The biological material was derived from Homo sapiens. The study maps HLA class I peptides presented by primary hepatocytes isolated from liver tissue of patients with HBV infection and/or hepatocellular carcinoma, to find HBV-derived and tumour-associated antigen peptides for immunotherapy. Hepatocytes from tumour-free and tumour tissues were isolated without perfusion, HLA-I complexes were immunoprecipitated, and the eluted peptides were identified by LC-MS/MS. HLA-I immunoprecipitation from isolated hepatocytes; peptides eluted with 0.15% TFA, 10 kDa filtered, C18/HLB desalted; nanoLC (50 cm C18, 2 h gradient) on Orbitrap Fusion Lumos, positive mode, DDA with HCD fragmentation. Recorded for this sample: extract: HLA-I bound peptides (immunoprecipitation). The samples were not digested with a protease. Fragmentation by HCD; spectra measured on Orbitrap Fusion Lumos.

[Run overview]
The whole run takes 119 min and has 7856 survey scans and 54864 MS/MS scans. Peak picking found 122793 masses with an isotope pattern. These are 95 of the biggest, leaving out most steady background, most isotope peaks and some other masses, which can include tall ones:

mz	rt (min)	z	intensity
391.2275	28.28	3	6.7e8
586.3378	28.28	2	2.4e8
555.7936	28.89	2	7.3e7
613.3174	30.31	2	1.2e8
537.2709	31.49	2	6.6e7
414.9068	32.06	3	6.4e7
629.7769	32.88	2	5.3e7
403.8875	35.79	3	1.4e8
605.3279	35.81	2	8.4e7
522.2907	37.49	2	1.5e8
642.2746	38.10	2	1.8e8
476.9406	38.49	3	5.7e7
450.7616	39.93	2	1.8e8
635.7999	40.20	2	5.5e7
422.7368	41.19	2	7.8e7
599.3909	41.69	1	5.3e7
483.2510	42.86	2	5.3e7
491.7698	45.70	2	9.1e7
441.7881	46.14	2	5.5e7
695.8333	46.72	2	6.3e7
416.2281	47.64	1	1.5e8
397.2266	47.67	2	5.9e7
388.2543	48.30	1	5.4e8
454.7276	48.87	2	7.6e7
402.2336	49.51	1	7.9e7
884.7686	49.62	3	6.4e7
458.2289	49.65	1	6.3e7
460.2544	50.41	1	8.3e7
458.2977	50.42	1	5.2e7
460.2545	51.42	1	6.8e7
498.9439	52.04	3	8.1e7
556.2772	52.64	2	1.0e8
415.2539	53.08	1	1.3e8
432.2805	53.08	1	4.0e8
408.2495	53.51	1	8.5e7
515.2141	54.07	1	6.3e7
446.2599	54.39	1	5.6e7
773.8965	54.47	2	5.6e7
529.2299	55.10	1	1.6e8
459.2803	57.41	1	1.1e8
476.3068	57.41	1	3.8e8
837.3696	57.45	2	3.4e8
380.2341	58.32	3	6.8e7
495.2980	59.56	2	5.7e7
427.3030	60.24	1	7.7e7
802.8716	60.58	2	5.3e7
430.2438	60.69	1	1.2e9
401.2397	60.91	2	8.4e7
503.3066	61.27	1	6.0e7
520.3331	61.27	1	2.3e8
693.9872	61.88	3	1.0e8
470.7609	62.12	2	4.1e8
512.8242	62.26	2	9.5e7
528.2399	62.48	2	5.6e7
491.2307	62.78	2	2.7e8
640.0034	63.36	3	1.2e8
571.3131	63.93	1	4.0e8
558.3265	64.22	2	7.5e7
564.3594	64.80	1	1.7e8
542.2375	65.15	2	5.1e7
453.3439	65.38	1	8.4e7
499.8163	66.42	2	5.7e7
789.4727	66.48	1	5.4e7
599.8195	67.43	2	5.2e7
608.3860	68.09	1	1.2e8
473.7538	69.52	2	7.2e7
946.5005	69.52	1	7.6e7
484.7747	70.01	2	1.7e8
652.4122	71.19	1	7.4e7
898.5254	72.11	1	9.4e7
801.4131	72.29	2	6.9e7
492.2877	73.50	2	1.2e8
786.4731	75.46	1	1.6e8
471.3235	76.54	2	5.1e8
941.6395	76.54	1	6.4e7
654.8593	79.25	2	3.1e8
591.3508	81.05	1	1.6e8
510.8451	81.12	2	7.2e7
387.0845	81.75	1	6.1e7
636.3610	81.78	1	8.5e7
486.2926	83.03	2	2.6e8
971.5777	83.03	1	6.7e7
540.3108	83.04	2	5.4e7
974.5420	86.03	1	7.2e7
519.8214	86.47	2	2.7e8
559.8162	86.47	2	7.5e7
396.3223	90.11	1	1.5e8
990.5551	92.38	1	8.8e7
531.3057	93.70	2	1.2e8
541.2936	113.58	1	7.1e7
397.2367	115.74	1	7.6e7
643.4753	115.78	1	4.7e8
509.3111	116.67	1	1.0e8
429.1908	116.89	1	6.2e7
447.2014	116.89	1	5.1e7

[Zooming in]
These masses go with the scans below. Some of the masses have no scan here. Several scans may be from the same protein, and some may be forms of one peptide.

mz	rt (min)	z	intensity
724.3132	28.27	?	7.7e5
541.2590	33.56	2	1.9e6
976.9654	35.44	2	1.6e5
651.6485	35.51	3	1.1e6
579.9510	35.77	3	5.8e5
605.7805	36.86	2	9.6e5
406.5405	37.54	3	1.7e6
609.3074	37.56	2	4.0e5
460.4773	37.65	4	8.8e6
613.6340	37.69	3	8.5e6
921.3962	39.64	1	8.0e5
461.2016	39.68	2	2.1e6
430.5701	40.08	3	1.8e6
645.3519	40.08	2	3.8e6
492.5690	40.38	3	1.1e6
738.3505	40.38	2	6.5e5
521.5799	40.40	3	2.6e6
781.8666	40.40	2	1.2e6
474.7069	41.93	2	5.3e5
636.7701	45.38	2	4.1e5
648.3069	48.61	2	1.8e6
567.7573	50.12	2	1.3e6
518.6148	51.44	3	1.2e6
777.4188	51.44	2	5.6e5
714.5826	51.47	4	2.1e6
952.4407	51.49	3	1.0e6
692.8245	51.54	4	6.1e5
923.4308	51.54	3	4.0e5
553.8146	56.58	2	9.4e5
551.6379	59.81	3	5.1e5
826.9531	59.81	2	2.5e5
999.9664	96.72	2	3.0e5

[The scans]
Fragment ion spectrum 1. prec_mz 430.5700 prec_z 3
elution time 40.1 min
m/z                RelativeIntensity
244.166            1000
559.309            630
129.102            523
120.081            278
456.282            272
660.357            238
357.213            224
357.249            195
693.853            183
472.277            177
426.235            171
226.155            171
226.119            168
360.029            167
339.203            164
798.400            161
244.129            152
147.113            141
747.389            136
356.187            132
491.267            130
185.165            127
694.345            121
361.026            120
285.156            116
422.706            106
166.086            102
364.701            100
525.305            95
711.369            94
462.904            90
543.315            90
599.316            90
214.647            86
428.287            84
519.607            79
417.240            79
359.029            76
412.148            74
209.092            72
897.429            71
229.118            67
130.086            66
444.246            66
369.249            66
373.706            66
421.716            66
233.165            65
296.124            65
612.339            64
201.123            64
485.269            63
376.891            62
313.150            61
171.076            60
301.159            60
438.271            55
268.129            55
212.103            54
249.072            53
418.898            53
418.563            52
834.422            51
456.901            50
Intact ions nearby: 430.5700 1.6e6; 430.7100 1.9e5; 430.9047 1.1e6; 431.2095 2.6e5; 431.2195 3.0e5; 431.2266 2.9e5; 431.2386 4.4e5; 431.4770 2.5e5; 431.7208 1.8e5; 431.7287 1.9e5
Labelled peaks: y(1)+ +K (147.113) | y(2)+ +P (244.166) | y(3)+ +L (357.249) | y(4)+ +D (472.277) | y(5)+ +S (559.309) | y(6)+ +T (660.357) | y(7)+ +S (747.389) | y(8)+ +S (834.422) | b(2)+ +DK (244.129) | b(3)+ +L (357.213) | b(4)+ +V (456.282) | b(5)+ +S (543.315) | y(1)-H2O+ (129.102) | y(1)-NH3+ (130.086) | y(2)-H2O+ (226.155) | b(2)-H2O+ (226.119) | b(3)-H2O+ (339.203) | b(4)-H2O+ (438.271) | b(5)-H2O+ (525.305) | b(6)-H2O+ (612.339) | a(4)+ (428.287) | int DL-CO (201.123) | int DL (229.118)
Possible identities:
1. DKLVSSTSDLPK - firm
Source protein: Hydroxymethylglutaryl-CoA synthase, mitochondrial (HMGCS2, P54868)

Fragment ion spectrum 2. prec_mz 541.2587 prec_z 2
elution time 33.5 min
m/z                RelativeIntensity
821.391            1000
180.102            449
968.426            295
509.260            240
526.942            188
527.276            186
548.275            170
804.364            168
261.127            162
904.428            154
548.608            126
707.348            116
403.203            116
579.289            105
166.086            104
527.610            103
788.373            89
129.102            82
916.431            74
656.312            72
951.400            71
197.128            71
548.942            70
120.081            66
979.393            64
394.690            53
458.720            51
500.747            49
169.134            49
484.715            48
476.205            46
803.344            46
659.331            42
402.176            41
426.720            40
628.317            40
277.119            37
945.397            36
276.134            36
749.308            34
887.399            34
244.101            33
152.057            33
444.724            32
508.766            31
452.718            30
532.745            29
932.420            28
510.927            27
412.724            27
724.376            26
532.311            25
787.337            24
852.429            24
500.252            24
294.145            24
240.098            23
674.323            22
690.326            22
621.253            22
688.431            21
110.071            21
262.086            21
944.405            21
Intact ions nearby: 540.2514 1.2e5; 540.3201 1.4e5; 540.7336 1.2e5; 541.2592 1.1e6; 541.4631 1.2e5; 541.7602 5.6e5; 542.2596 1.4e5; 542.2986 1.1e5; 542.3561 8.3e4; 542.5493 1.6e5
Labelled peaks: y(1)+ +F (166.086) | y(2)+ +Q (294.145) | y(4)+ +RE (579.289) | y(5)+ +Q (707.348) | y(6)+ +N (821.391) | y(7)+ +M(ox) (968.426) | y(7)++ (484.715) | b(2)+ +IM(ox) (261.127) | b(5)+ +NQR (659.331) | b(6)+ +E (788.373) | b(6)++ (394.690) | b(7)+ +Q (916.431) | b(7)++ (458.720) | y(2)-H2O+ (276.134) | y(2)-NH3+ (277.119) | y(5)-NH3+ (690.326) | y(6)-NH3+ (804.364) | y(7)-CH4SO+ (904.428) | y(7)-NH3+ (951.400) | y(7)-CH4SO++ (452.718) | y(7)-NH3++ (476.205) | b(2)-CH4SO+ (197.128) | b(6)-CH4SO+ (724.376) | b(7)-CH4SO+ (852.429) | precursor-CH4SO++ (509.260) | precursor-NH3++ (532.745) | int M(ox)N (262.086) | imm(F) (120.081)
Possible identities:
1. IM(ox)NQREQF - firm
Source protein: Hydroxymethylglutaryl-CoA synthase, mitochondrial (HMGCS2, P54868)

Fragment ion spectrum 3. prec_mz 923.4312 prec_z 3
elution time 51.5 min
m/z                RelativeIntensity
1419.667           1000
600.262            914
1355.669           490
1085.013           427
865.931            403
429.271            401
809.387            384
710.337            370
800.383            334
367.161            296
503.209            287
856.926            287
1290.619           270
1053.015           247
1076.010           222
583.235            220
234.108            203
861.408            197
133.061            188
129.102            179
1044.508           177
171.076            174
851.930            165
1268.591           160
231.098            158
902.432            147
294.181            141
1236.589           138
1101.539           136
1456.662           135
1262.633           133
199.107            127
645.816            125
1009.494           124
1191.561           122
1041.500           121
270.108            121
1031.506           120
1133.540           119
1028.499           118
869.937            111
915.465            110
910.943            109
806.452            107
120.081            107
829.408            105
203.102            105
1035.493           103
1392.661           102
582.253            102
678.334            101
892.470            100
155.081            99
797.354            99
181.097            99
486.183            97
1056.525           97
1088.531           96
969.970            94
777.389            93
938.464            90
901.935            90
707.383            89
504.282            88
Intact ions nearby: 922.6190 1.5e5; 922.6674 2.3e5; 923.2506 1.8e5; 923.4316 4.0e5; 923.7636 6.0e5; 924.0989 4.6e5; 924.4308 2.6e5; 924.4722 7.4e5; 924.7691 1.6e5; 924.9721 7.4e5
Labelled peaks: y(1)+ +N (133.061) | y(2)+ +T (234.108) | y(5)+ +PGD (503.209) | y(6)+ +P (600.262) | b(2)+ +TE (231.098) | b(11)+ (1456.662) | b(12)++ +H (797.354) | b(13)++ +K (861.408) | b(14)++ +V (910.943) | b(16)++ +NF (1041.500) | b(17)++ +S (1085.013) | b(18)++ +P (1133.540) | y(5)-NH3+ (486.183) | y(6)-H2O+ (582.253) | y(6)-NH3+ (583.235) | b(11)-CH4SO+ (1392.661) | b(14)-H2O++ (901.935) | b(14)-NH3++ (902.432) | b(17)-H2O++ (1076.010) | a(2)+ (203.102) | int PGD (270.108) | int PPGD (367.161) | imm(F) (120.081)
Possible identities:
1. TEIM(ox)NQREQFYHKVNFSPPGDTN - good
Source protein: Hydroxymethylglutaryl-CoA synthase, mitochondrial (HMGCS2, P54868)

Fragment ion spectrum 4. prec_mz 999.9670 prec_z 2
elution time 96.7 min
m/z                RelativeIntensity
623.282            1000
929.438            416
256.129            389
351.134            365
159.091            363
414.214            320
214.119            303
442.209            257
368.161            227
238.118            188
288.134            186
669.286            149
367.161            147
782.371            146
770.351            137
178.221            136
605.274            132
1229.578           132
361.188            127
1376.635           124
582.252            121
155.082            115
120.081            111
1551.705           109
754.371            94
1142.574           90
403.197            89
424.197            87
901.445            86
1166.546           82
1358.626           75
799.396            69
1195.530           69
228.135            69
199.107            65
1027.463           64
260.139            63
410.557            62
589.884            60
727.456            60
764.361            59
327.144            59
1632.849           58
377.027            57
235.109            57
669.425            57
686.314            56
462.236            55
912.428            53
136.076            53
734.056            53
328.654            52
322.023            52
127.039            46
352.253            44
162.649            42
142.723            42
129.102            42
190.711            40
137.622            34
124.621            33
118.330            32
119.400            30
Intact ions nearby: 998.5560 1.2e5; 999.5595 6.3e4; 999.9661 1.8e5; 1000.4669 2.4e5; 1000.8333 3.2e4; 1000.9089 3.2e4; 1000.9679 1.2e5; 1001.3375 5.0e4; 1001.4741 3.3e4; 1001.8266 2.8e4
Labelled peaks: y(2)+ +WY (368.161) | y(5)+ +PGT (623.282) | y(6)+ +F (770.351) | y(14)+ (1551.705) | b(2)+ +VN (214.119) | b(3)+ +F (361.188) | b(12)+ (1229.578) | b(13)+ +F (1376.635) | y(5)-H2O+ (605.274) | b(13)-H2O+ (1358.626) | int PGT-H2O (238.118) | int PGT (256.129) | int PPGD (367.161) | int FPGT (403.197) | int PGTW (442.209) | int NSLF (462.236) | int PPGDTN (582.252) | imm(F) (120.081) | imm(Y) (136.076) | imm(W) (159.091)
Possible identities:
1. VNFSPPGDTNSLFPGTWY - good
Source protein: Hydroxymethylglutaryl-CoA synthase, mitochondrial (HMGCS2, P54868)

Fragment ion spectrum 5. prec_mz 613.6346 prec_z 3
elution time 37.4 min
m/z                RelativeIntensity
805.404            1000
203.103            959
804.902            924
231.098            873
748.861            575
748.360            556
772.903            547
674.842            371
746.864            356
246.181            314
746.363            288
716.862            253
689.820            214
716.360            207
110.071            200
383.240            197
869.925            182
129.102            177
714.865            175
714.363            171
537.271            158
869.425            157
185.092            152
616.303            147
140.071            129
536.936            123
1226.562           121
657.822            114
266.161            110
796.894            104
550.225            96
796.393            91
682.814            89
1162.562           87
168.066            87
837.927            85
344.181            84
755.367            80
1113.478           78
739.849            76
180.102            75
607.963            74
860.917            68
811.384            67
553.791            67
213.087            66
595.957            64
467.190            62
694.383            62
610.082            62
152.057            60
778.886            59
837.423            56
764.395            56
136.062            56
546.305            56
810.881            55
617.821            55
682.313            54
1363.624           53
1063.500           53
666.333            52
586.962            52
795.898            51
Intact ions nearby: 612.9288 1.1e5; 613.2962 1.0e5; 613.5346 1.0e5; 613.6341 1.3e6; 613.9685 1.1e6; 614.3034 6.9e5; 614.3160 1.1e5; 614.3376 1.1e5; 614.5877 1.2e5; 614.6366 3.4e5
Labelled peaks: y(2)+ +KV (246.181) | y(3)+ +H (383.240) | y(4)+ +Y (546.305) | y(8)++ (553.791) | y(9)++ +Q (617.821) | y(10)++ +N (674.842) | y(11)++ +M(ox) (748.360) | y(12)++ +I (804.902) | y(12)+++ (536.936) | y(13)++ +E (869.425) | b(2)+ +TE (231.098) | b(3)+ +I (344.181) | y(10)-NH3++ (666.333) | y(11)-CH4SO++ (716.360) | y(11)-NH3++ (739.849) | y(12)-CH4SO++ (772.903) | y(12)-H2O++ (795.898) | y(12)-NH3++ (796.393) | y(13)-CH4SO++ (837.423) | y(13)-NH3++ (860.917) | b(2)-H2O+ (213.087) | a(2)+ (203.103) | precursor-NH3+++ (607.963) | int HK (266.161) | imm(H) (110.071) | y(12)+++ M+1 (537.271) | y(11)-CH4SO++ M+1 (716.862) | y(11)++ M+1 (748.861) | y(12)-NH3++ M+1 (796.894) | y(12)++ M+1 (805.404) | y(13)-CH4SO++ M+1 (837.927) | y(13)++ M+1 (869.925)
Possible identities:
1. TEIM(ox)NQREQFYHKV - firm
Source protein: Hydroxymethylglutaryl-CoA synthase, mitochondrial (HMGCS2, P54868)

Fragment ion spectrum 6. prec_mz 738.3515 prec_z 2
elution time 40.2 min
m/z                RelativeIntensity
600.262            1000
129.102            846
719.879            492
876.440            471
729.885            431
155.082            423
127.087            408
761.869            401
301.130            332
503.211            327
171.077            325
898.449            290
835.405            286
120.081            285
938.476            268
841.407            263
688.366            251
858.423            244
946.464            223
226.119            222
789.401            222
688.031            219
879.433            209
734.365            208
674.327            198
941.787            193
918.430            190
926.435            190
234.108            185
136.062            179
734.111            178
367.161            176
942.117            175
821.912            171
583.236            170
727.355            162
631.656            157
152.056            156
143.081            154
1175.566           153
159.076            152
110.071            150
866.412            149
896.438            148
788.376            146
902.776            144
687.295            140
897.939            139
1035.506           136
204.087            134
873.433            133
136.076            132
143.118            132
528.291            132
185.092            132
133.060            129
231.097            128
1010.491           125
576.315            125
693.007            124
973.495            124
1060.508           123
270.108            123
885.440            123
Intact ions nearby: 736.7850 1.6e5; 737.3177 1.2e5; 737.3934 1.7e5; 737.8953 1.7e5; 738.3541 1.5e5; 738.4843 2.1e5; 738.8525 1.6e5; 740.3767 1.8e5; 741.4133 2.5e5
Relative to scan 3, the neutral mass is about 1292.58 Da lighter. Shared peaks include scan 3's y(1)+, y(2)+, y(5)+ and y(6)+.
Labelled peaks: y(1)+ +N (133.060) | y(2)+ +T (234.108) | y(5)+ +PGD (503.211) | y(6)+ +P (600.262) | y(7)+ +S (687.295) | y(11)+ (1175.566) | b(2)+ +YH (301.130) | b(4)+ +KV (528.291) | b(6)+ +NF (789.401) | b(7)+ +S (876.440) | b(8)+ +P (973.495) | y(6)-NH3+ (583.236) | b(7)-H2O+ (858.423) | int PGD (270.108) | int PPGD (367.161) | imm(H) (110.071) | imm(F) (120.081) | imm(Y) (136.076)
Possible identities:
1. YHKVNFSPPGDTN - firm
Source protein: Hydroxymethylglutaryl-CoA synthase, mitochondrial (HMGCS2, P54868)

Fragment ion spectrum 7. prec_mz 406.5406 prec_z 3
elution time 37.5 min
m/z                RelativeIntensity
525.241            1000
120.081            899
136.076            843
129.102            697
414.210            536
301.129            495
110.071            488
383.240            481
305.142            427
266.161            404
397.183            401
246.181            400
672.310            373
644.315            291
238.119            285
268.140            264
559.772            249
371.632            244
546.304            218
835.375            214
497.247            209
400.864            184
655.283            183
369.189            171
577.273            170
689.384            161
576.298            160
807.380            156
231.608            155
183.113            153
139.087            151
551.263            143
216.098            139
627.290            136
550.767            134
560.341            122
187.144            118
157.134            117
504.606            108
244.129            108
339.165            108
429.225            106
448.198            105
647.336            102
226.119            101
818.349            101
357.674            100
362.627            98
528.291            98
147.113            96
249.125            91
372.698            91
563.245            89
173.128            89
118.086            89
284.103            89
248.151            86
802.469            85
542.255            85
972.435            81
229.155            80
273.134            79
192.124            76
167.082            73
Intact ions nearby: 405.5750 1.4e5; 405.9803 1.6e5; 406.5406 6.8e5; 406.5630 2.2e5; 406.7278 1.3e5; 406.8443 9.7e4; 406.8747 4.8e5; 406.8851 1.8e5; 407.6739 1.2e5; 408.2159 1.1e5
Against scan 5, the neutral mass is about 621.28 Da lighter. Shared peaks include scan 5's y(2)+, y(3)+ and y(4)+.
Labelled peaks: y(1)+ +V (118.086) | y(2)+ +K (246.181) | y(3)+ +H (383.240) | y(3)++ (192.124) | y(4)+ +Y (546.304) | b(2)+ +(pyro)-QR (268.140) | b(3)+ +E (397.183) | b(4)+ +Q (525.241) | b(5)+ +F (672.310) | b(6)+ +Y (835.375) | b(7)+ +H (972.435) | b(8)++ +K (550.767) | y(2)-NH3+ (229.155) | y(4)-H2O+ (528.291) | b(5)-NH3+ (655.283) | b(6)-NH3+ (818.349) | b(8)-NH3++ (542.255) | a(3)+ (369.189) | a(4)+ (497.247) | a(5)+ (644.315) | a(6)+ (807.380) | precursor-NH3+++ (400.864) | int HK (266.161) | int YH-CO (273.134) | int YH (301.129) | int REQ (414.210) | int YHK (429.225) | int FYH (448.198) | imm(H) (110.071) | imm(F) (120.081) | imm(Y) (136.076)
Possible identities:
1. (pyro)-QREQFYHKV - firm
Source protein: Hydroxymethylglutaryl-CoA synthase, mitochondrial (HMGCS2, P54868)

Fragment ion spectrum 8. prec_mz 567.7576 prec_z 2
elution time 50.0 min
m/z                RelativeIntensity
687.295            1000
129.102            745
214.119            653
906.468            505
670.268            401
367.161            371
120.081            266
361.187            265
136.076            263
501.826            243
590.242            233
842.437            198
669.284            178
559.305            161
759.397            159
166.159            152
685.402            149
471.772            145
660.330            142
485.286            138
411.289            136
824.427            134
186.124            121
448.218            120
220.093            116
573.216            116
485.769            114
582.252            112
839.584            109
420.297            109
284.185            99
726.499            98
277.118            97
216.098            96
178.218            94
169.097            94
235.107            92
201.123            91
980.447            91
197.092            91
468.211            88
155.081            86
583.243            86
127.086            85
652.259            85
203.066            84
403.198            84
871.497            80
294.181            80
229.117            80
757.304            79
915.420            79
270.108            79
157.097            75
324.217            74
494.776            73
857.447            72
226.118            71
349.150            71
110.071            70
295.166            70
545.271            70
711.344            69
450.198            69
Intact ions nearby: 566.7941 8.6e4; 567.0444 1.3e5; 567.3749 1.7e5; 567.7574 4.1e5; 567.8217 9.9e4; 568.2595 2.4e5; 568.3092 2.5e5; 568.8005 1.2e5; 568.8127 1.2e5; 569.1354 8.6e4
Compared with scan 4, this peptide measures about 864.42 Da lighter. Shared peaks include that scan's b(2)+ and b(3)+. Moved by the same mass: scan 4's y(14)+ to 687.295 (y(7)+ here).
Labelled peaks: y(2)+ +NS (220.093) | y(6)+ (590.242) | y(7)+ +P (687.295) | b(2)+ +VN (214.119) | b(3)+ +F (361.187) | b(4)+ +S (448.218) | b(5)+ +P (545.271) | b(9)+ (915.420) | y(2)-NH3+ (203.066) | y(6)-NH3+ (573.216) | y(7)-H2O+ (669.284) | y(7)-NH3+ (670.268) | y(8)-NH3+ (757.304) | b(2)-NH3+ (197.092) | a(2)+ (186.124) | int PGD (270.108) | int NFS (349.150) | int PPGD (367.161) | int PPGDT (468.211) | int PPGDTN (582.252) | imm(F) (120.081)
Possible identities:
1. VNFSPPGDTNS - firm
Source protein: Hydroxymethylglutaryl-CoA synthase, mitochondrial (HMGCS2, P54868)

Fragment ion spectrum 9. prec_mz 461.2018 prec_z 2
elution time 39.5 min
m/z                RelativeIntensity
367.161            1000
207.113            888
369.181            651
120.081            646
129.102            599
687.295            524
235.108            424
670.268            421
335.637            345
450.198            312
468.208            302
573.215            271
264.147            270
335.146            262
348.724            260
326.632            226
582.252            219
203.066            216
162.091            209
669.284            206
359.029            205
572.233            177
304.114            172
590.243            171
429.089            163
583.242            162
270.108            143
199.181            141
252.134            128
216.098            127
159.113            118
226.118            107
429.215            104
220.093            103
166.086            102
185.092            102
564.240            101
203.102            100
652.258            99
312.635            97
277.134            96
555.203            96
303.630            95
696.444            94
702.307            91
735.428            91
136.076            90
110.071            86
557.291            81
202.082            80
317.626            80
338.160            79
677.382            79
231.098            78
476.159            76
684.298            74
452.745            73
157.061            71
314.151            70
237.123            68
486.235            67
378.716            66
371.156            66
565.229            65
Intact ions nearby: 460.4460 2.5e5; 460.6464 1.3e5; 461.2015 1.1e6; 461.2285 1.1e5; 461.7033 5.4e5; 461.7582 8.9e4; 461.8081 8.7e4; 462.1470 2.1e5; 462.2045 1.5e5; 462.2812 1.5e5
Against scan 8, the neutral mass is about 213.11 Da lighter. The peaks in common include that scan's y(2)+, y(6)+ and y(7)+. Moved by the same mass: scan 8's b(4)+ to 235.108 (b(2)+ here), b(9)+ to 702.307 (b(7)+ here).
Labelled peaks: y(2)+ +NS (220.093) | y(6)+ (590.243) | y(7)+ +P (687.295) | b(2)+ +FS (235.108) | b(4)+ +PP (429.215) | b(5)+ +G (486.235) | b(7)+ +DT (702.307) | y(2)-H2O+ (202.082) | y(2)-NH3+ (203.066) | y(3)-NH3+ (304.114) | y(5)-NH3+ (476.159) | y(6)-H2O+ (572.233) | y(6)-NH3+ (573.215) | y(7)-H2O+ (669.284) | y(7)-NH3+ (670.268) | b(3)-H2O+ (314.151) | b(7)-H2O+ (684.298) | a(2)+ (207.113) | int PPG (252.134) | int PGD (270.108) | int PPGD (367.161) | int PGDT (371.156) | int PPGDT (468.208) | int PPGDTN (582.252) | imm(F) (120.081)
Possible identities:
1. FSPPGDTNS - firm
Source protein: Hydroxymethylglutaryl-CoA synthase, mitochondrial (HMGCS2, P54868)

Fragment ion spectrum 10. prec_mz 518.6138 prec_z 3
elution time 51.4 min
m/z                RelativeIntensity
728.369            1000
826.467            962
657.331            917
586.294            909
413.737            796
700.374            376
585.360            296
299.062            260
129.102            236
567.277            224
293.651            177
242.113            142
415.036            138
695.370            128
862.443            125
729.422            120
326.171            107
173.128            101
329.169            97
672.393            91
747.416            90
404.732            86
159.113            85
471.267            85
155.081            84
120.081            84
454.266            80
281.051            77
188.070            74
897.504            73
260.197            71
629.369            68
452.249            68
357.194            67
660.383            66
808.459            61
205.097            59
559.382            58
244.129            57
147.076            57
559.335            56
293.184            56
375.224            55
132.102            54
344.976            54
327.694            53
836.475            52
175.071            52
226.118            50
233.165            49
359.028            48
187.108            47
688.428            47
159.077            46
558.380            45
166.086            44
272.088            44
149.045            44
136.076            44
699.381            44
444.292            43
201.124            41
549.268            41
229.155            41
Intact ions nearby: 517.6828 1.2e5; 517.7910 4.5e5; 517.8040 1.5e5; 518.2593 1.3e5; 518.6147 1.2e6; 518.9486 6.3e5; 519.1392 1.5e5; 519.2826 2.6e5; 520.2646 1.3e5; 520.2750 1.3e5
Labelled peaks: y(1)+ +L (132.102) | y(2)+ +K (260.197) | y(3)+ +D (375.224) | y(5)+ +PL (585.360) | y(5)++ (293.184) | y(6)+ +S (672.393) | y(8)+ +PG (826.467) | y(8)++ (413.737) | y(9)+ +A (897.504) | b(4)+ (471.267) | b(5)+ +D (586.294) | b(5)++ (293.651) | b(6)+ +A (657.331) | b(6)++ (329.169) | b(7)+ +A (728.369) | y(6)-H2O++ (327.694) | y(8)-H2O+ (808.459) | y(8)-H2O++ (404.732) | b(2)-NH3++ (120.081) | a(7)+ (700.374) | int PG (155.081) | int VS-CO (159.113) | int VS (187.108) | int APG (226.118) | int PGS (242.113) | int DK (244.129) | int PLD (326.171) | int PGSPL (452.249) | int PLDK (454.266) | int PGSPLD (567.277)
Possible identities:
1. RVSQDAAPGSPLDKL - firm
Source protein: Hydroxymethylglutaryl-CoA synthase, mitochondrial (HMGCS2, P54868)

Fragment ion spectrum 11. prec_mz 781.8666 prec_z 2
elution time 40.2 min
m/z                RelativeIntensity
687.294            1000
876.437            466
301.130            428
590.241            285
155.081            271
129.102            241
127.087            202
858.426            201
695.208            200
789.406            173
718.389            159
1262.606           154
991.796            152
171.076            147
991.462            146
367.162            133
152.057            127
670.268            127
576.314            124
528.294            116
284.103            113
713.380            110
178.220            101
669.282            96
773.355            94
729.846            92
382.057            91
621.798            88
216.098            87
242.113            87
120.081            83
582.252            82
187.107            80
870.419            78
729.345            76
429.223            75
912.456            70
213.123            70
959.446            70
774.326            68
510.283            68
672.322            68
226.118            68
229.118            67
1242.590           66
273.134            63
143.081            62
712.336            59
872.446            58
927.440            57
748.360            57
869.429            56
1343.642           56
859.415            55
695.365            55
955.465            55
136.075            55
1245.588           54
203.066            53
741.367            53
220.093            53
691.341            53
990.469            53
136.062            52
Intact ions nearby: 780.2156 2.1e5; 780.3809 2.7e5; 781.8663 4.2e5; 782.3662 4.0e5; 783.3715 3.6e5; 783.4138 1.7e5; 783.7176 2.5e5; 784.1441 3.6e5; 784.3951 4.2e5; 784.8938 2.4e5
Relative to scan 6, the neutral mass is about 87.03 Da heavier. The peaks in common include scan 6's b(2)+, b(4)+, b(6)+ and b(7)+. Moved by the same mass: scan 6's y(1)+ to 220.093 (y(2)+ here), y(5)+ to 590.241 (y(6)+ here), y(6)+ to 687.294 (y(7)+ here), y(7)+ to 774.326 (y(8)+ here), y(11)+ to 1262.606 (y(12)+ here).
Labelled peaks: y(2)+ +NS (220.093) | y(6)+ (590.241) | y(7)+ +P (687.294) | y(8)+ +S (774.326) | y(12)+ (1262.606) | b(2)+ +YH (301.130) | b(3)+ +K (429.223) | b(4)+ +V (528.294) | b(6)+ +NF (789.406) | b(7)+ +S (876.437) | b(11)+ (1242.590) | b(11)++ (621.798) | b(12)+ +T (1343.642) | b(12)++ (672.322) | b(13)++ +N (729.345) | y(2)-NH3+ (203.066) | y(7)-H2O+ (669.282) | y(7)-NH3+ (670.268) | b(4)-H2O+ (510.283) | b(7)-H2O+ (858.426) | b(7)-NH3+ (859.415) | a(2)+ (273.134) | precursor-NH3++ (773.355) | int PG-CO (127.087) | int PG (155.081) | int TN (216.098) | int PPGD (367.162) | int PPGDTN (582.252) | imm(F) (120.081) | imm(Y) (136.075) | b(13)++ M+1 (729.846)
Possible identities:
1. YHKVNFSPPGDTNS - firm
Source protein: Hydroxymethylglutaryl-CoA synthase, mitochondrial (HMGCS2, P54868)

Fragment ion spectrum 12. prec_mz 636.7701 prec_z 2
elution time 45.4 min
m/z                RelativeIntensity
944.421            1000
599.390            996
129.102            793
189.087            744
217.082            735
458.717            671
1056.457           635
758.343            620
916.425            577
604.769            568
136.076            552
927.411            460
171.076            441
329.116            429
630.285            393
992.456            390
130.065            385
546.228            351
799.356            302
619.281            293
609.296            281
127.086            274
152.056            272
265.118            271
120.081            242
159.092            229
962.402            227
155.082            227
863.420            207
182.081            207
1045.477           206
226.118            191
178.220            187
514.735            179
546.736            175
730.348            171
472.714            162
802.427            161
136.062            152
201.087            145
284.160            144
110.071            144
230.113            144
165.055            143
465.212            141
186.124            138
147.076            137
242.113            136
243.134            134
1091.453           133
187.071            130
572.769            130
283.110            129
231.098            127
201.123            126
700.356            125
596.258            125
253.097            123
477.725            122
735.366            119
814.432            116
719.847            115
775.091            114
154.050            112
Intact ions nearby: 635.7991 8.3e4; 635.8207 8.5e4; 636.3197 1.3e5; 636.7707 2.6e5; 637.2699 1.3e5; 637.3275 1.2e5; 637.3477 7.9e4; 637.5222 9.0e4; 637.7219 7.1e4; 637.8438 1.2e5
Labelled peaks: y(1)+ +Y (182.081) | y(2)+ +M(ox) (329.116) | y(5)+ +RQW (799.356) | y(6)+ +Q (927.411) | y(7)+ +E (1056.457) | b(2)+ +SE (217.082) | b(5)+ +EQR (630.285) | b(6)+ +Q (758.343) | b(7)+ +W (944.421) | b(7)++ (472.714) | b(8)+ +M(ox) (1091.453) | b(8)++ (546.228) | y(2)-CH4SO+ (265.118) | y(6)-CH4SO+ (863.420) | y(7)-CH4SO+ (992.456) | a(2)+ (189.087) | a(6)+ (730.348) | a(7)+ (916.425) | precursor-CH4SO++ (604.769) | imm(Y) (136.076) | imm(W) (159.092)
Possible identities:
1. SEEQRQWM(ox)Y - firm
Source protein: SH3 domain-binding glutamic acid-rich-like protein 2 (SH3BGRL2, Q9UJC5)

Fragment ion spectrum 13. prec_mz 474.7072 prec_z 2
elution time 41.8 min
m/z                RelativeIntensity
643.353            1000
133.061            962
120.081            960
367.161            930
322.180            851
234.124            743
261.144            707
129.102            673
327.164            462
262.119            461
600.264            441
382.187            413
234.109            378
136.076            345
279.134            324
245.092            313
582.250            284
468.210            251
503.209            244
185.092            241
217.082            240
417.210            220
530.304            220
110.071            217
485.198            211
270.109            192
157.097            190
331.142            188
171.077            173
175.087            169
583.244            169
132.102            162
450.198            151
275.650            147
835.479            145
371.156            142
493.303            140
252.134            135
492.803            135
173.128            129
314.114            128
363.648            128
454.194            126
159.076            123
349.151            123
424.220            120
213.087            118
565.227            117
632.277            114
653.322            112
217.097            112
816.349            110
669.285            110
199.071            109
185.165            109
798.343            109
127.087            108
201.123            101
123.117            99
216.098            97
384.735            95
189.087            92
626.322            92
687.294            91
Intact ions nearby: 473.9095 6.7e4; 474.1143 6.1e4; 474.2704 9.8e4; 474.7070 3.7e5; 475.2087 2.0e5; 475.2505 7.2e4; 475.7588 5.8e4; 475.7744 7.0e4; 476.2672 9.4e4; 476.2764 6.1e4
Against scan 6, the neutral mass is about 527.29 Da lighter. Shared peaks include that scan's y(1)+, y(2)+, y(5)+, y(6)+ and y(7)+. Shifted by that mass: scan 6's b(6)+ to 262.119 (b(2)+ here), b(7)+ to 349.151 (b(3)+ here).
Labelled peaks: y(1)+ +N (133.061) | y(2)+ +T (234.109) | y(5)+ +PGD (503.209) | y(6)+ +P (600.264) | y(7)+ +S (687.294) | b(2)+ +NF (262.119) | b(3)+ +S (349.151) | b(8)+ (816.349) | y(2)-H2O+ (216.098) | y(2)-NH3+ (217.082) | y(5)-H2O+ (485.198) | y(6)-H2O+ (582.250) | y(7)-H2O+ (669.285) | b(2)-NH3+ (245.092) | b(3)-H2O+ (331.142) | b(8)-H2O+ (798.343) | a(2)+ (234.124) | int PPG (252.134) | int PGD (270.109) | int PPGD (367.161) | int PGDT (371.156) | int PPGDT (468.210) | imm(F) (120.081)
Possible identities:
1. NFSPPGDTN - firm
Source protein: Hydroxymethylglutaryl-CoA synthase, mitochondrial (HMGCS2, P54868)

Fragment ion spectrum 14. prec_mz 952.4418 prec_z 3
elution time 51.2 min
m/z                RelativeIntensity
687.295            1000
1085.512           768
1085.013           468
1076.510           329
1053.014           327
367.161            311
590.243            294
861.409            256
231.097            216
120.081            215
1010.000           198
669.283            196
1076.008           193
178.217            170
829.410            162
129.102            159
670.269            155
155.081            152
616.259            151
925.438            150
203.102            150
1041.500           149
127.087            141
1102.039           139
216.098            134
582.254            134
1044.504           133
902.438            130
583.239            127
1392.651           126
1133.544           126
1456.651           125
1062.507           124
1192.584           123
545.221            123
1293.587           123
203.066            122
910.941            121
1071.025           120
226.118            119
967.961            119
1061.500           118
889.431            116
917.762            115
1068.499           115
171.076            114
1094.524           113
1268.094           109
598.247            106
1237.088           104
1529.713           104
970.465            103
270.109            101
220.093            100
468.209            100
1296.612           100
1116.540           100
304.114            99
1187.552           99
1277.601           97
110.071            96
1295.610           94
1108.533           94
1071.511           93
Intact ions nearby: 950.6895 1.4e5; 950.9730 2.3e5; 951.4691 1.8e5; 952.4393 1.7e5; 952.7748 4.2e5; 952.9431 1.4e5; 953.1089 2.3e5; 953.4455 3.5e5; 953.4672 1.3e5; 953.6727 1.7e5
Compared with scan 3, the neutral mass is about 87.03 Da heavier. Recurring here: scan 3's b(2)+, b(11)+, b(13)++, b(14)++, b(16)++, b(17)++ and b(18)++. Moved by the same mass: that scan's y(1)+ to 220.093 (y(2)+ here), y(5)+ to 590.243 (y(6)+ here), y(6)+ to 687.295 (y(7)+ here).
Labelled peaks: y(2)+ +NS (220.093) | y(6)+ (590.243) | y(7)+ +P (687.295) | b(2)+ +TE (231.097) | b(7)+ (889.431) | b(10)+ +EQF (1293.587) | b(11)+ +Y (1456.651) | b(13)++ +HK (861.409) | b(14)++ +V (910.941) | b(15)++ +N (967.961) | b(16)++ +F (1041.500) | b(17)++ +S (1085.013) | b(18)++ +P (1133.544) | b(21)++ +PGD (1268.094) | y(2)-NH3+ (203.066) | y(3)-NH3+ (304.114) | y(7)-H2O+ (669.283) | y(7)-NH3+ (670.269) | b(11)-CH4SO+ (1392.651) | b(12)-CH4SO+ (1529.713) | b(14)-NH3++ (902.438) | b(17)-H2O++ (1076.008) | b(17)-NH3++ (1076.510) | a(2)+ (203.102) | int PG-CO (127.087) | int PG (155.081) | int TN (216.098) | int PGD (270.109) | int PPGD (367.161) | int PPGDT (468.209) | int PPGDTN (582.254) | imm(H) (110.071) | imm(F) (120.081) | b(17)++ M+1 (1085.512)
Possible identities:
1. TEIM(ox)NQREQFYHKVNFSPPGDTNS - firm
Source protein: Hydroxymethylglutaryl-CoA synthase, mitochondrial (HMGCS2, P54868)

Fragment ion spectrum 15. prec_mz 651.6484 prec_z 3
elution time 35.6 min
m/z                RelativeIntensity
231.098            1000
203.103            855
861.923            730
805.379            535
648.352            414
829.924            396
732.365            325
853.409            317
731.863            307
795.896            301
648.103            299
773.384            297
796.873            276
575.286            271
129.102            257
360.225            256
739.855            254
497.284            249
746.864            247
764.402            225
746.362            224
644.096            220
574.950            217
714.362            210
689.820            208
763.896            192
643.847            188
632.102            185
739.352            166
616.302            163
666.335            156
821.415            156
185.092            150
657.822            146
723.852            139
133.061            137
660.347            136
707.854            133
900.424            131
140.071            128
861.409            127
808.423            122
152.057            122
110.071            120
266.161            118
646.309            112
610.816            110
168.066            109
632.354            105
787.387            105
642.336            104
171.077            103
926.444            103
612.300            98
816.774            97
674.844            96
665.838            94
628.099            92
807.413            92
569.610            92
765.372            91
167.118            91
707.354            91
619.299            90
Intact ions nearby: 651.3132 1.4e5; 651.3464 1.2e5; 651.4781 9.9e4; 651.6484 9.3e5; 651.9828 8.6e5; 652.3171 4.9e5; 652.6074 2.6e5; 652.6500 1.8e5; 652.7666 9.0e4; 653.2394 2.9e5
Compared with scan 5, this peptide measures about 114.04 Da heavier. Shared peaks include that scan's b(2)+. Shifted by that mass, divided by the ion's charge: that scan's y(2)+ to 360.225 (y(3)+ here), y(3)+ to 497.284 (y(4)+ here), y(4)+ to 660.347 (y(5)+ here), y(8)++ to 610.816 (y(9)++ here), y(9)++ to 674.844 (y(10)++ here).
Labelled peaks: y(1)+ +N (133.061) | y(3)+ +KV (360.225) | y(4)+ +H (497.284) | y(5)+ +Y (660.347) | y(6)+ +F (807.413) | y(9)++ +REQ (610.816) | y(10)++ +Q (674.844) | y(11)++ +N (731.863) | y(12)++ +M(ox) (805.379) | y(13)++ +I (861.923) | y(13)+++ (574.950) | y(14)++ +E (926.444) | b(2)+ +TE (231.098) | b(13)++ (861.409) | y(10)-H2O++ (665.838) | y(10)-NH3++ (666.335) | y(12)-CH4SO++ (773.384) | y(12)-NH3++ (796.873) | y(13)-CH4SO++ (829.924) | y(13)-NH3++ (853.409) | a(2)+ (203.103) | int HK (266.161) | imm(H) (110.071) | y(13)+++ M+1 (575.286) | y(11)++ M+1 (732.365)
Possible identities:
1. TEIM(ox)NQREQFYHKVN - firm
Source protein: Hydroxymethylglutaryl-CoA synthase, mitochondrial (HMGCS2, P54868)

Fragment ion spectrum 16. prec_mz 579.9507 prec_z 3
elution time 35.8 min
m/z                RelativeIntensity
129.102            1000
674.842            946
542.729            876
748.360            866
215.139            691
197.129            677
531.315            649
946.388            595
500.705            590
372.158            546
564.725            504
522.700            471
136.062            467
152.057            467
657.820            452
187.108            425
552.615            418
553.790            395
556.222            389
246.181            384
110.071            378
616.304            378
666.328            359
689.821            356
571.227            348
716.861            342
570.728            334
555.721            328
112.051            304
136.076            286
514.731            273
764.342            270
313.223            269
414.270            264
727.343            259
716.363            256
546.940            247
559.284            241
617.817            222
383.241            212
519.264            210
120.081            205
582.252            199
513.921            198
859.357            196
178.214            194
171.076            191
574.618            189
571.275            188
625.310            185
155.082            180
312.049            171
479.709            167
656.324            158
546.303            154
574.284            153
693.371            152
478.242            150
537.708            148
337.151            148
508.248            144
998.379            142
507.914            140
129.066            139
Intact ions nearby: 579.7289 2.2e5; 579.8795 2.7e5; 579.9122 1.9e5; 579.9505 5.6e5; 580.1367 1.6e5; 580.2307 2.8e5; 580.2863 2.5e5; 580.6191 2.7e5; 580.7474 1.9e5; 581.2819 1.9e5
Compared with scan 5, this peptide measures about 101.05 Da lighter. Recurring here: scan 5's y(2)+, y(3)+, y(4)+, y(8)++, y(9)++, y(10)++ and y(11)++.
Labelled peaks: y(2)+ +KV (246.181) | y(3)+ +H (383.241) | y(4)+ +Y (546.303) | y(5)+ +F (693.371) | y(8)++ +REQ (553.790) | y(9)++ +Q (617.817) | y(10)++ +N (674.842) | y(11)++ +M(ox) (748.360) | y(10)-NH3++ (666.328) | y(11)-CH4SO++ (716.363) | b(3)-H2O+ (372.158) | b(8)-NH3++ (514.731) | a(2)+ (215.139) | imm(H) (110.071) | imm(F) (120.081) | imm(Y) (136.076) | y(11)-CH4SO++ M+1 (716.861)
Possible identities:
1. EIM(ox)NQREQFYHKV - firm
Source protein: Hydroxymethylglutaryl-CoA synthase, mitochondrial (HMGCS2, P54868)

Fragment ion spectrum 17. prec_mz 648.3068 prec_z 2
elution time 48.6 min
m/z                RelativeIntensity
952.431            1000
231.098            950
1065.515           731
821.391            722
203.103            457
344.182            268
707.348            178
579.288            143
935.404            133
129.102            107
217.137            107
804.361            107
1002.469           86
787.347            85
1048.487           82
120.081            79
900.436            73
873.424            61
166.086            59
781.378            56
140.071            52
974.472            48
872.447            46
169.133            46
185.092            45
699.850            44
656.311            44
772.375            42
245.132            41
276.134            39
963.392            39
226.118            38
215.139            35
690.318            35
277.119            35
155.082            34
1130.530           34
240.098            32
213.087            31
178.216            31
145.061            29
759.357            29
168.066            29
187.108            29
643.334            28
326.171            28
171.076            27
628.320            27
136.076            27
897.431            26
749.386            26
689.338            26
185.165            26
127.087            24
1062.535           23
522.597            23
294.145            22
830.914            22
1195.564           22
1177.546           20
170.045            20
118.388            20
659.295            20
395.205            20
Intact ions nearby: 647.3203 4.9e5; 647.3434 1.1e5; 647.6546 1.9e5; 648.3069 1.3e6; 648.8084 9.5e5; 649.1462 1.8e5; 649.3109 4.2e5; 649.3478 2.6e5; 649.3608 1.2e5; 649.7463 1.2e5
Relative to scan 2, this peptide measures about 214.10 Da heavier. The peaks in common include that scan's y(1)+, y(2)+, y(4)+, y(5)+ and y(6)+. Moved by the same mass: that scan's b(5)+ to 873.424 (b(7)+ here), b(6)+ to 1002.469 (b(8)+ here), b(7)+ to 1130.530 (b(9)+ here).
Labelled peaks: y(1)+ +F (166.086) | y(2)+ +Q (294.145) | y(4)+ +RE (579.288) | y(5)+ +Q (707.348) | y(6)+ +N (821.391) | y(7)+ +M (952.431) | y(8)+ +I (1065.515) | b(2)+ +TE (231.098) | b(3)+ +I (344.182) | b(7)+ (873.424) | b(8)+ +E (1002.469) | b(9)+ +Q (1130.530) | y(2)-H2O+ (276.134) | y(2)-NH3+ (277.119) | y(5)-H2O+ (689.338) | y(5)-NH3+ (690.318) | y(6)-NH3+ (804.361) | y(7)-NH3+ (935.404) | y(8)-NH3+ (1048.487) | b(2)-H2O+ (213.087) | b(3)-H2O+ (326.171) | a(2)+ (203.103) | a(8)+ (974.472) | int IM-CO (217.137) | int IM (245.132) | imm(F) (120.081)
Possible identities:
1. TEIMNQREQF - firm
Source protein: Hydroxymethylglutaryl-CoA synthase, mitochondrial (HMGCS2, P54868)

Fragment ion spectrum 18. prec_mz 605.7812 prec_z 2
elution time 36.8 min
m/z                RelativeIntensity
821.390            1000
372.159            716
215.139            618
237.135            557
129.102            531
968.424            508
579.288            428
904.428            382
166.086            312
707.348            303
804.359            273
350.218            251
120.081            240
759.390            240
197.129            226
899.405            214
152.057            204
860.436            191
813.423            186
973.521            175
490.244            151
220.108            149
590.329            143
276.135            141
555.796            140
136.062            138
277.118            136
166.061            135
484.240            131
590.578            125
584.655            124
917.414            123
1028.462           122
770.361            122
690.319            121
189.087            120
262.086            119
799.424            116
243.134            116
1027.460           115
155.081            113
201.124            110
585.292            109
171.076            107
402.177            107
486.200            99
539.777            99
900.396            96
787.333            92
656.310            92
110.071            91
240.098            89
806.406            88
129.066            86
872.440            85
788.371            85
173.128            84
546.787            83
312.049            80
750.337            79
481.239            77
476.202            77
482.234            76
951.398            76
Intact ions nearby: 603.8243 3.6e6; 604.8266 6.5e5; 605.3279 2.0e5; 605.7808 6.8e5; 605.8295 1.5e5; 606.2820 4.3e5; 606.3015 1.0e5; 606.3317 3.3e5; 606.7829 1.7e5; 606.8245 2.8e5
Against scan 2, this peptide measures about 129.05 Da heavier. The peaks in common include scan 2's y(1)+, y(4)+, y(5)+, y(6)+ and y(7)+. Moved by the same mass: scan 2's b(5)+ to 788.371 (b(6)+ here), b(6)+ to 917.414 (b(7)+ here).
Labelled peaks: y(1)+ +F (166.086) | y(4)+ +REQ (579.288) | y(5)+ +Q (707.348) | y(6)+ +N (821.390) | y(7)+ +M(ox) (968.424) | b(2)+ +EI (243.134) | b(6)+ (788.371) | b(7)+ +E (917.414) | y(2)-H2O+ (276.135) | y(2)-NH3+ (277.118) | y(5)-NH3+ (690.319) | y(6)-NH3+ (804.359) | y(7)-CH4SO+ (904.428) | y(7)-NH3+ (951.398) | y(7)-NH3++ (476.202) | b(3)-H2O+ (372.159) | b(4)-H2O+ (486.200) | b(6)-H2O+ (770.361) | b(7)-H2O+ (899.405) | b(8)-H2O+ (1027.460) | a(2)+ (215.139) | int M(ox)N (262.086) | imm(F) (120.081) | b(8)-H2O+ M+1 (1028.462)
Possible identities:
1. EIM(ox)NQREQF - firm
Source protein: Hydroxymethylglutaryl-CoA synthase, mitochondrial (HMGCS2, P54868)

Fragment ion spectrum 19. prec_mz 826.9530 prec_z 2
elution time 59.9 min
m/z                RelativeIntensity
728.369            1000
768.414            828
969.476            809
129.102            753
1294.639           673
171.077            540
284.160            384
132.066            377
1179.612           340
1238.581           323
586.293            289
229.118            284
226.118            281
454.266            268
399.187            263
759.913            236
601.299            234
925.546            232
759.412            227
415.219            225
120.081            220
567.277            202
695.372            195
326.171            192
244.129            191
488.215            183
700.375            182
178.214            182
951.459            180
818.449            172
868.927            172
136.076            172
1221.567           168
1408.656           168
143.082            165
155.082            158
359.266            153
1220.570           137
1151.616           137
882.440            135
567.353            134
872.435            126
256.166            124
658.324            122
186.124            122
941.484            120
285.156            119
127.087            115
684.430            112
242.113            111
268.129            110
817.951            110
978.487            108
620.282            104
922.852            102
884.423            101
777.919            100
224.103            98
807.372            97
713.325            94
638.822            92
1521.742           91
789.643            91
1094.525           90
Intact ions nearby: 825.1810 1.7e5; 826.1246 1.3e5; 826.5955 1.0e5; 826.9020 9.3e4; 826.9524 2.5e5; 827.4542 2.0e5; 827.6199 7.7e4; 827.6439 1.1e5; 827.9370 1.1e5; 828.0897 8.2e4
Relative to scan 10, the neutral mass is about 99.07 Da heavier. Shared peaks include that scan's b(5)+ and b(7)+. Shifted by that mass: scan 10's y(2)+ to 359.266 (y(3)+ here), y(5)+ to 684.430 (y(6)+ here).
Labelled peaks: y(3)+ +KLV (359.266) | y(6)+ +PLD (684.430) | b(5)+ (586.293) | b(7)+ +AA (728.369) | b(9)+ +PG (882.440) | b(10)+ +S (969.476) | b(12)+ +PL (1179.612) | b(13)+ +D (1294.639) | b(15)++ +KL (768.414) | y(9)-H2O++ (454.266) | b(10)-H2O+ (951.459) | b(13)-H2O++ (638.822) | b(15)-H2O++ (759.412) | a(7)+ (700.375) | a(10)+ (941.484) | a(12)+ (1151.616) | precursor-H2O++ (817.951) | int PG-CO (127.087) | int AA (143.082) | int PG (155.082) | int PGS-H2O (224.103) | int APG (226.118) | int LD (229.118) | int PGS (242.113) | int DK (244.129) | int PLD (326.171) | int PGSPLD (567.277) | int PLDKL (567.353) | b(15)-H2O++ M+1 (759.913) | precursor-H2O++ M+1 (818.449)
Possible identities:
1. RVSQDAAPGSPLDKLV - good
Source protein: Hydroxymethylglutaryl-CoA synthase, mitochondrial (HMGCS2, P54868)

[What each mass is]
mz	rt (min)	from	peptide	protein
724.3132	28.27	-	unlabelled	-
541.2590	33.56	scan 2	IM(ox)NQREQF	HMGCS2
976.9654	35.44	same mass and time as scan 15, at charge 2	TEIM(ox)NQREQFYHKVN	HMGCS2
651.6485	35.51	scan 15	TEIM(ox)NQREQFYHKVN	HMGCS2
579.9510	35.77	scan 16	EIM(ox)NQREQFYHKV	HMGCS2
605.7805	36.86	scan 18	EIM(ox)NQREQF	HMGCS2
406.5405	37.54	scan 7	(pyro)-QREQFYHKV	HMGCS2
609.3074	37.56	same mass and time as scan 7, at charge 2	(pyro)-QREQFYHKV	HMGCS2
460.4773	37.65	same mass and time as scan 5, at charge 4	TEIM(ox)NQREQFYHKV	HMGCS2
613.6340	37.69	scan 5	TEIM(ox)NQREQFYHKV	HMGCS2
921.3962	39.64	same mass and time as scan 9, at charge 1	FSPPGDTNS	HMGCS2
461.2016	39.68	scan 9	FSPPGDTNS	HMGCS2
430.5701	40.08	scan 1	DKLVSSTSDLPK	HMGCS2
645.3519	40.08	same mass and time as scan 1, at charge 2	DKLVSSTSDLPK	HMGCS2
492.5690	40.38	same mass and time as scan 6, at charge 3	YHKVNFSPPGDTN	HMGCS2
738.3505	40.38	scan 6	YHKVNFSPPGDTN	HMGCS2
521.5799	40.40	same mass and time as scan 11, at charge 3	YHKVNFSPPGDTNS	HMGCS2
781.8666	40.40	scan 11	YHKVNFSPPGDTNS	HMGCS2
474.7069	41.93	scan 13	NFSPPGDTN	HMGCS2
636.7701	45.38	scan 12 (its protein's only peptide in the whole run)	SEEQRQWM(ox)Y	SH3BGRL2 (rests on one peptide)
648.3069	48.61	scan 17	TEIMNQREQF	HMGCS2
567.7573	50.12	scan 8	VNFSPPGDTNS	HMGCS2
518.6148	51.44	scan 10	RVSQDAAPGSPLDKL	HMGCS2
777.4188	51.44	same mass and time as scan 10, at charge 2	RVSQDAAPGSPLDKL	HMGCS2
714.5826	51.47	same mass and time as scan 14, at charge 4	TEIM(ox)NQREQFYHKVNFSPPGDTNS	HMGCS2
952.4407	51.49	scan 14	TEIM(ox)NQREQFYHKVNFSPPGDTNS	HMGCS2
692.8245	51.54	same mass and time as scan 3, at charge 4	TEIM(ox)NQREQFYHKVNFSPPGDTN	HMGCS2
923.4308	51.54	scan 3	TEIM(ox)NQREQFYHKVNFSPPGDTN	HMGCS2
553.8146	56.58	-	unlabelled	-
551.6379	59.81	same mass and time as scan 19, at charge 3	RVSQDAAPGSPLDKLV	HMGCS2
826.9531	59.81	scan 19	RVSQDAAPGSPLDKLV	HMGCS2
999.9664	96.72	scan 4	VNFSPPGDTNSLFPGTWY	HMGCS2

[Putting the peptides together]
- Scans 1, 2, 3, 4, 5, 6, 7, 8, 9, 10, 11, 13, 14, 15, 16, 17, 18 and 19: 18 peptides of Hydroxymethylglutaryl-CoA synthase, mitochondrial (HMGCS2, P54868). These scans cover residues 424-447 and 461-491 of its 508 residues.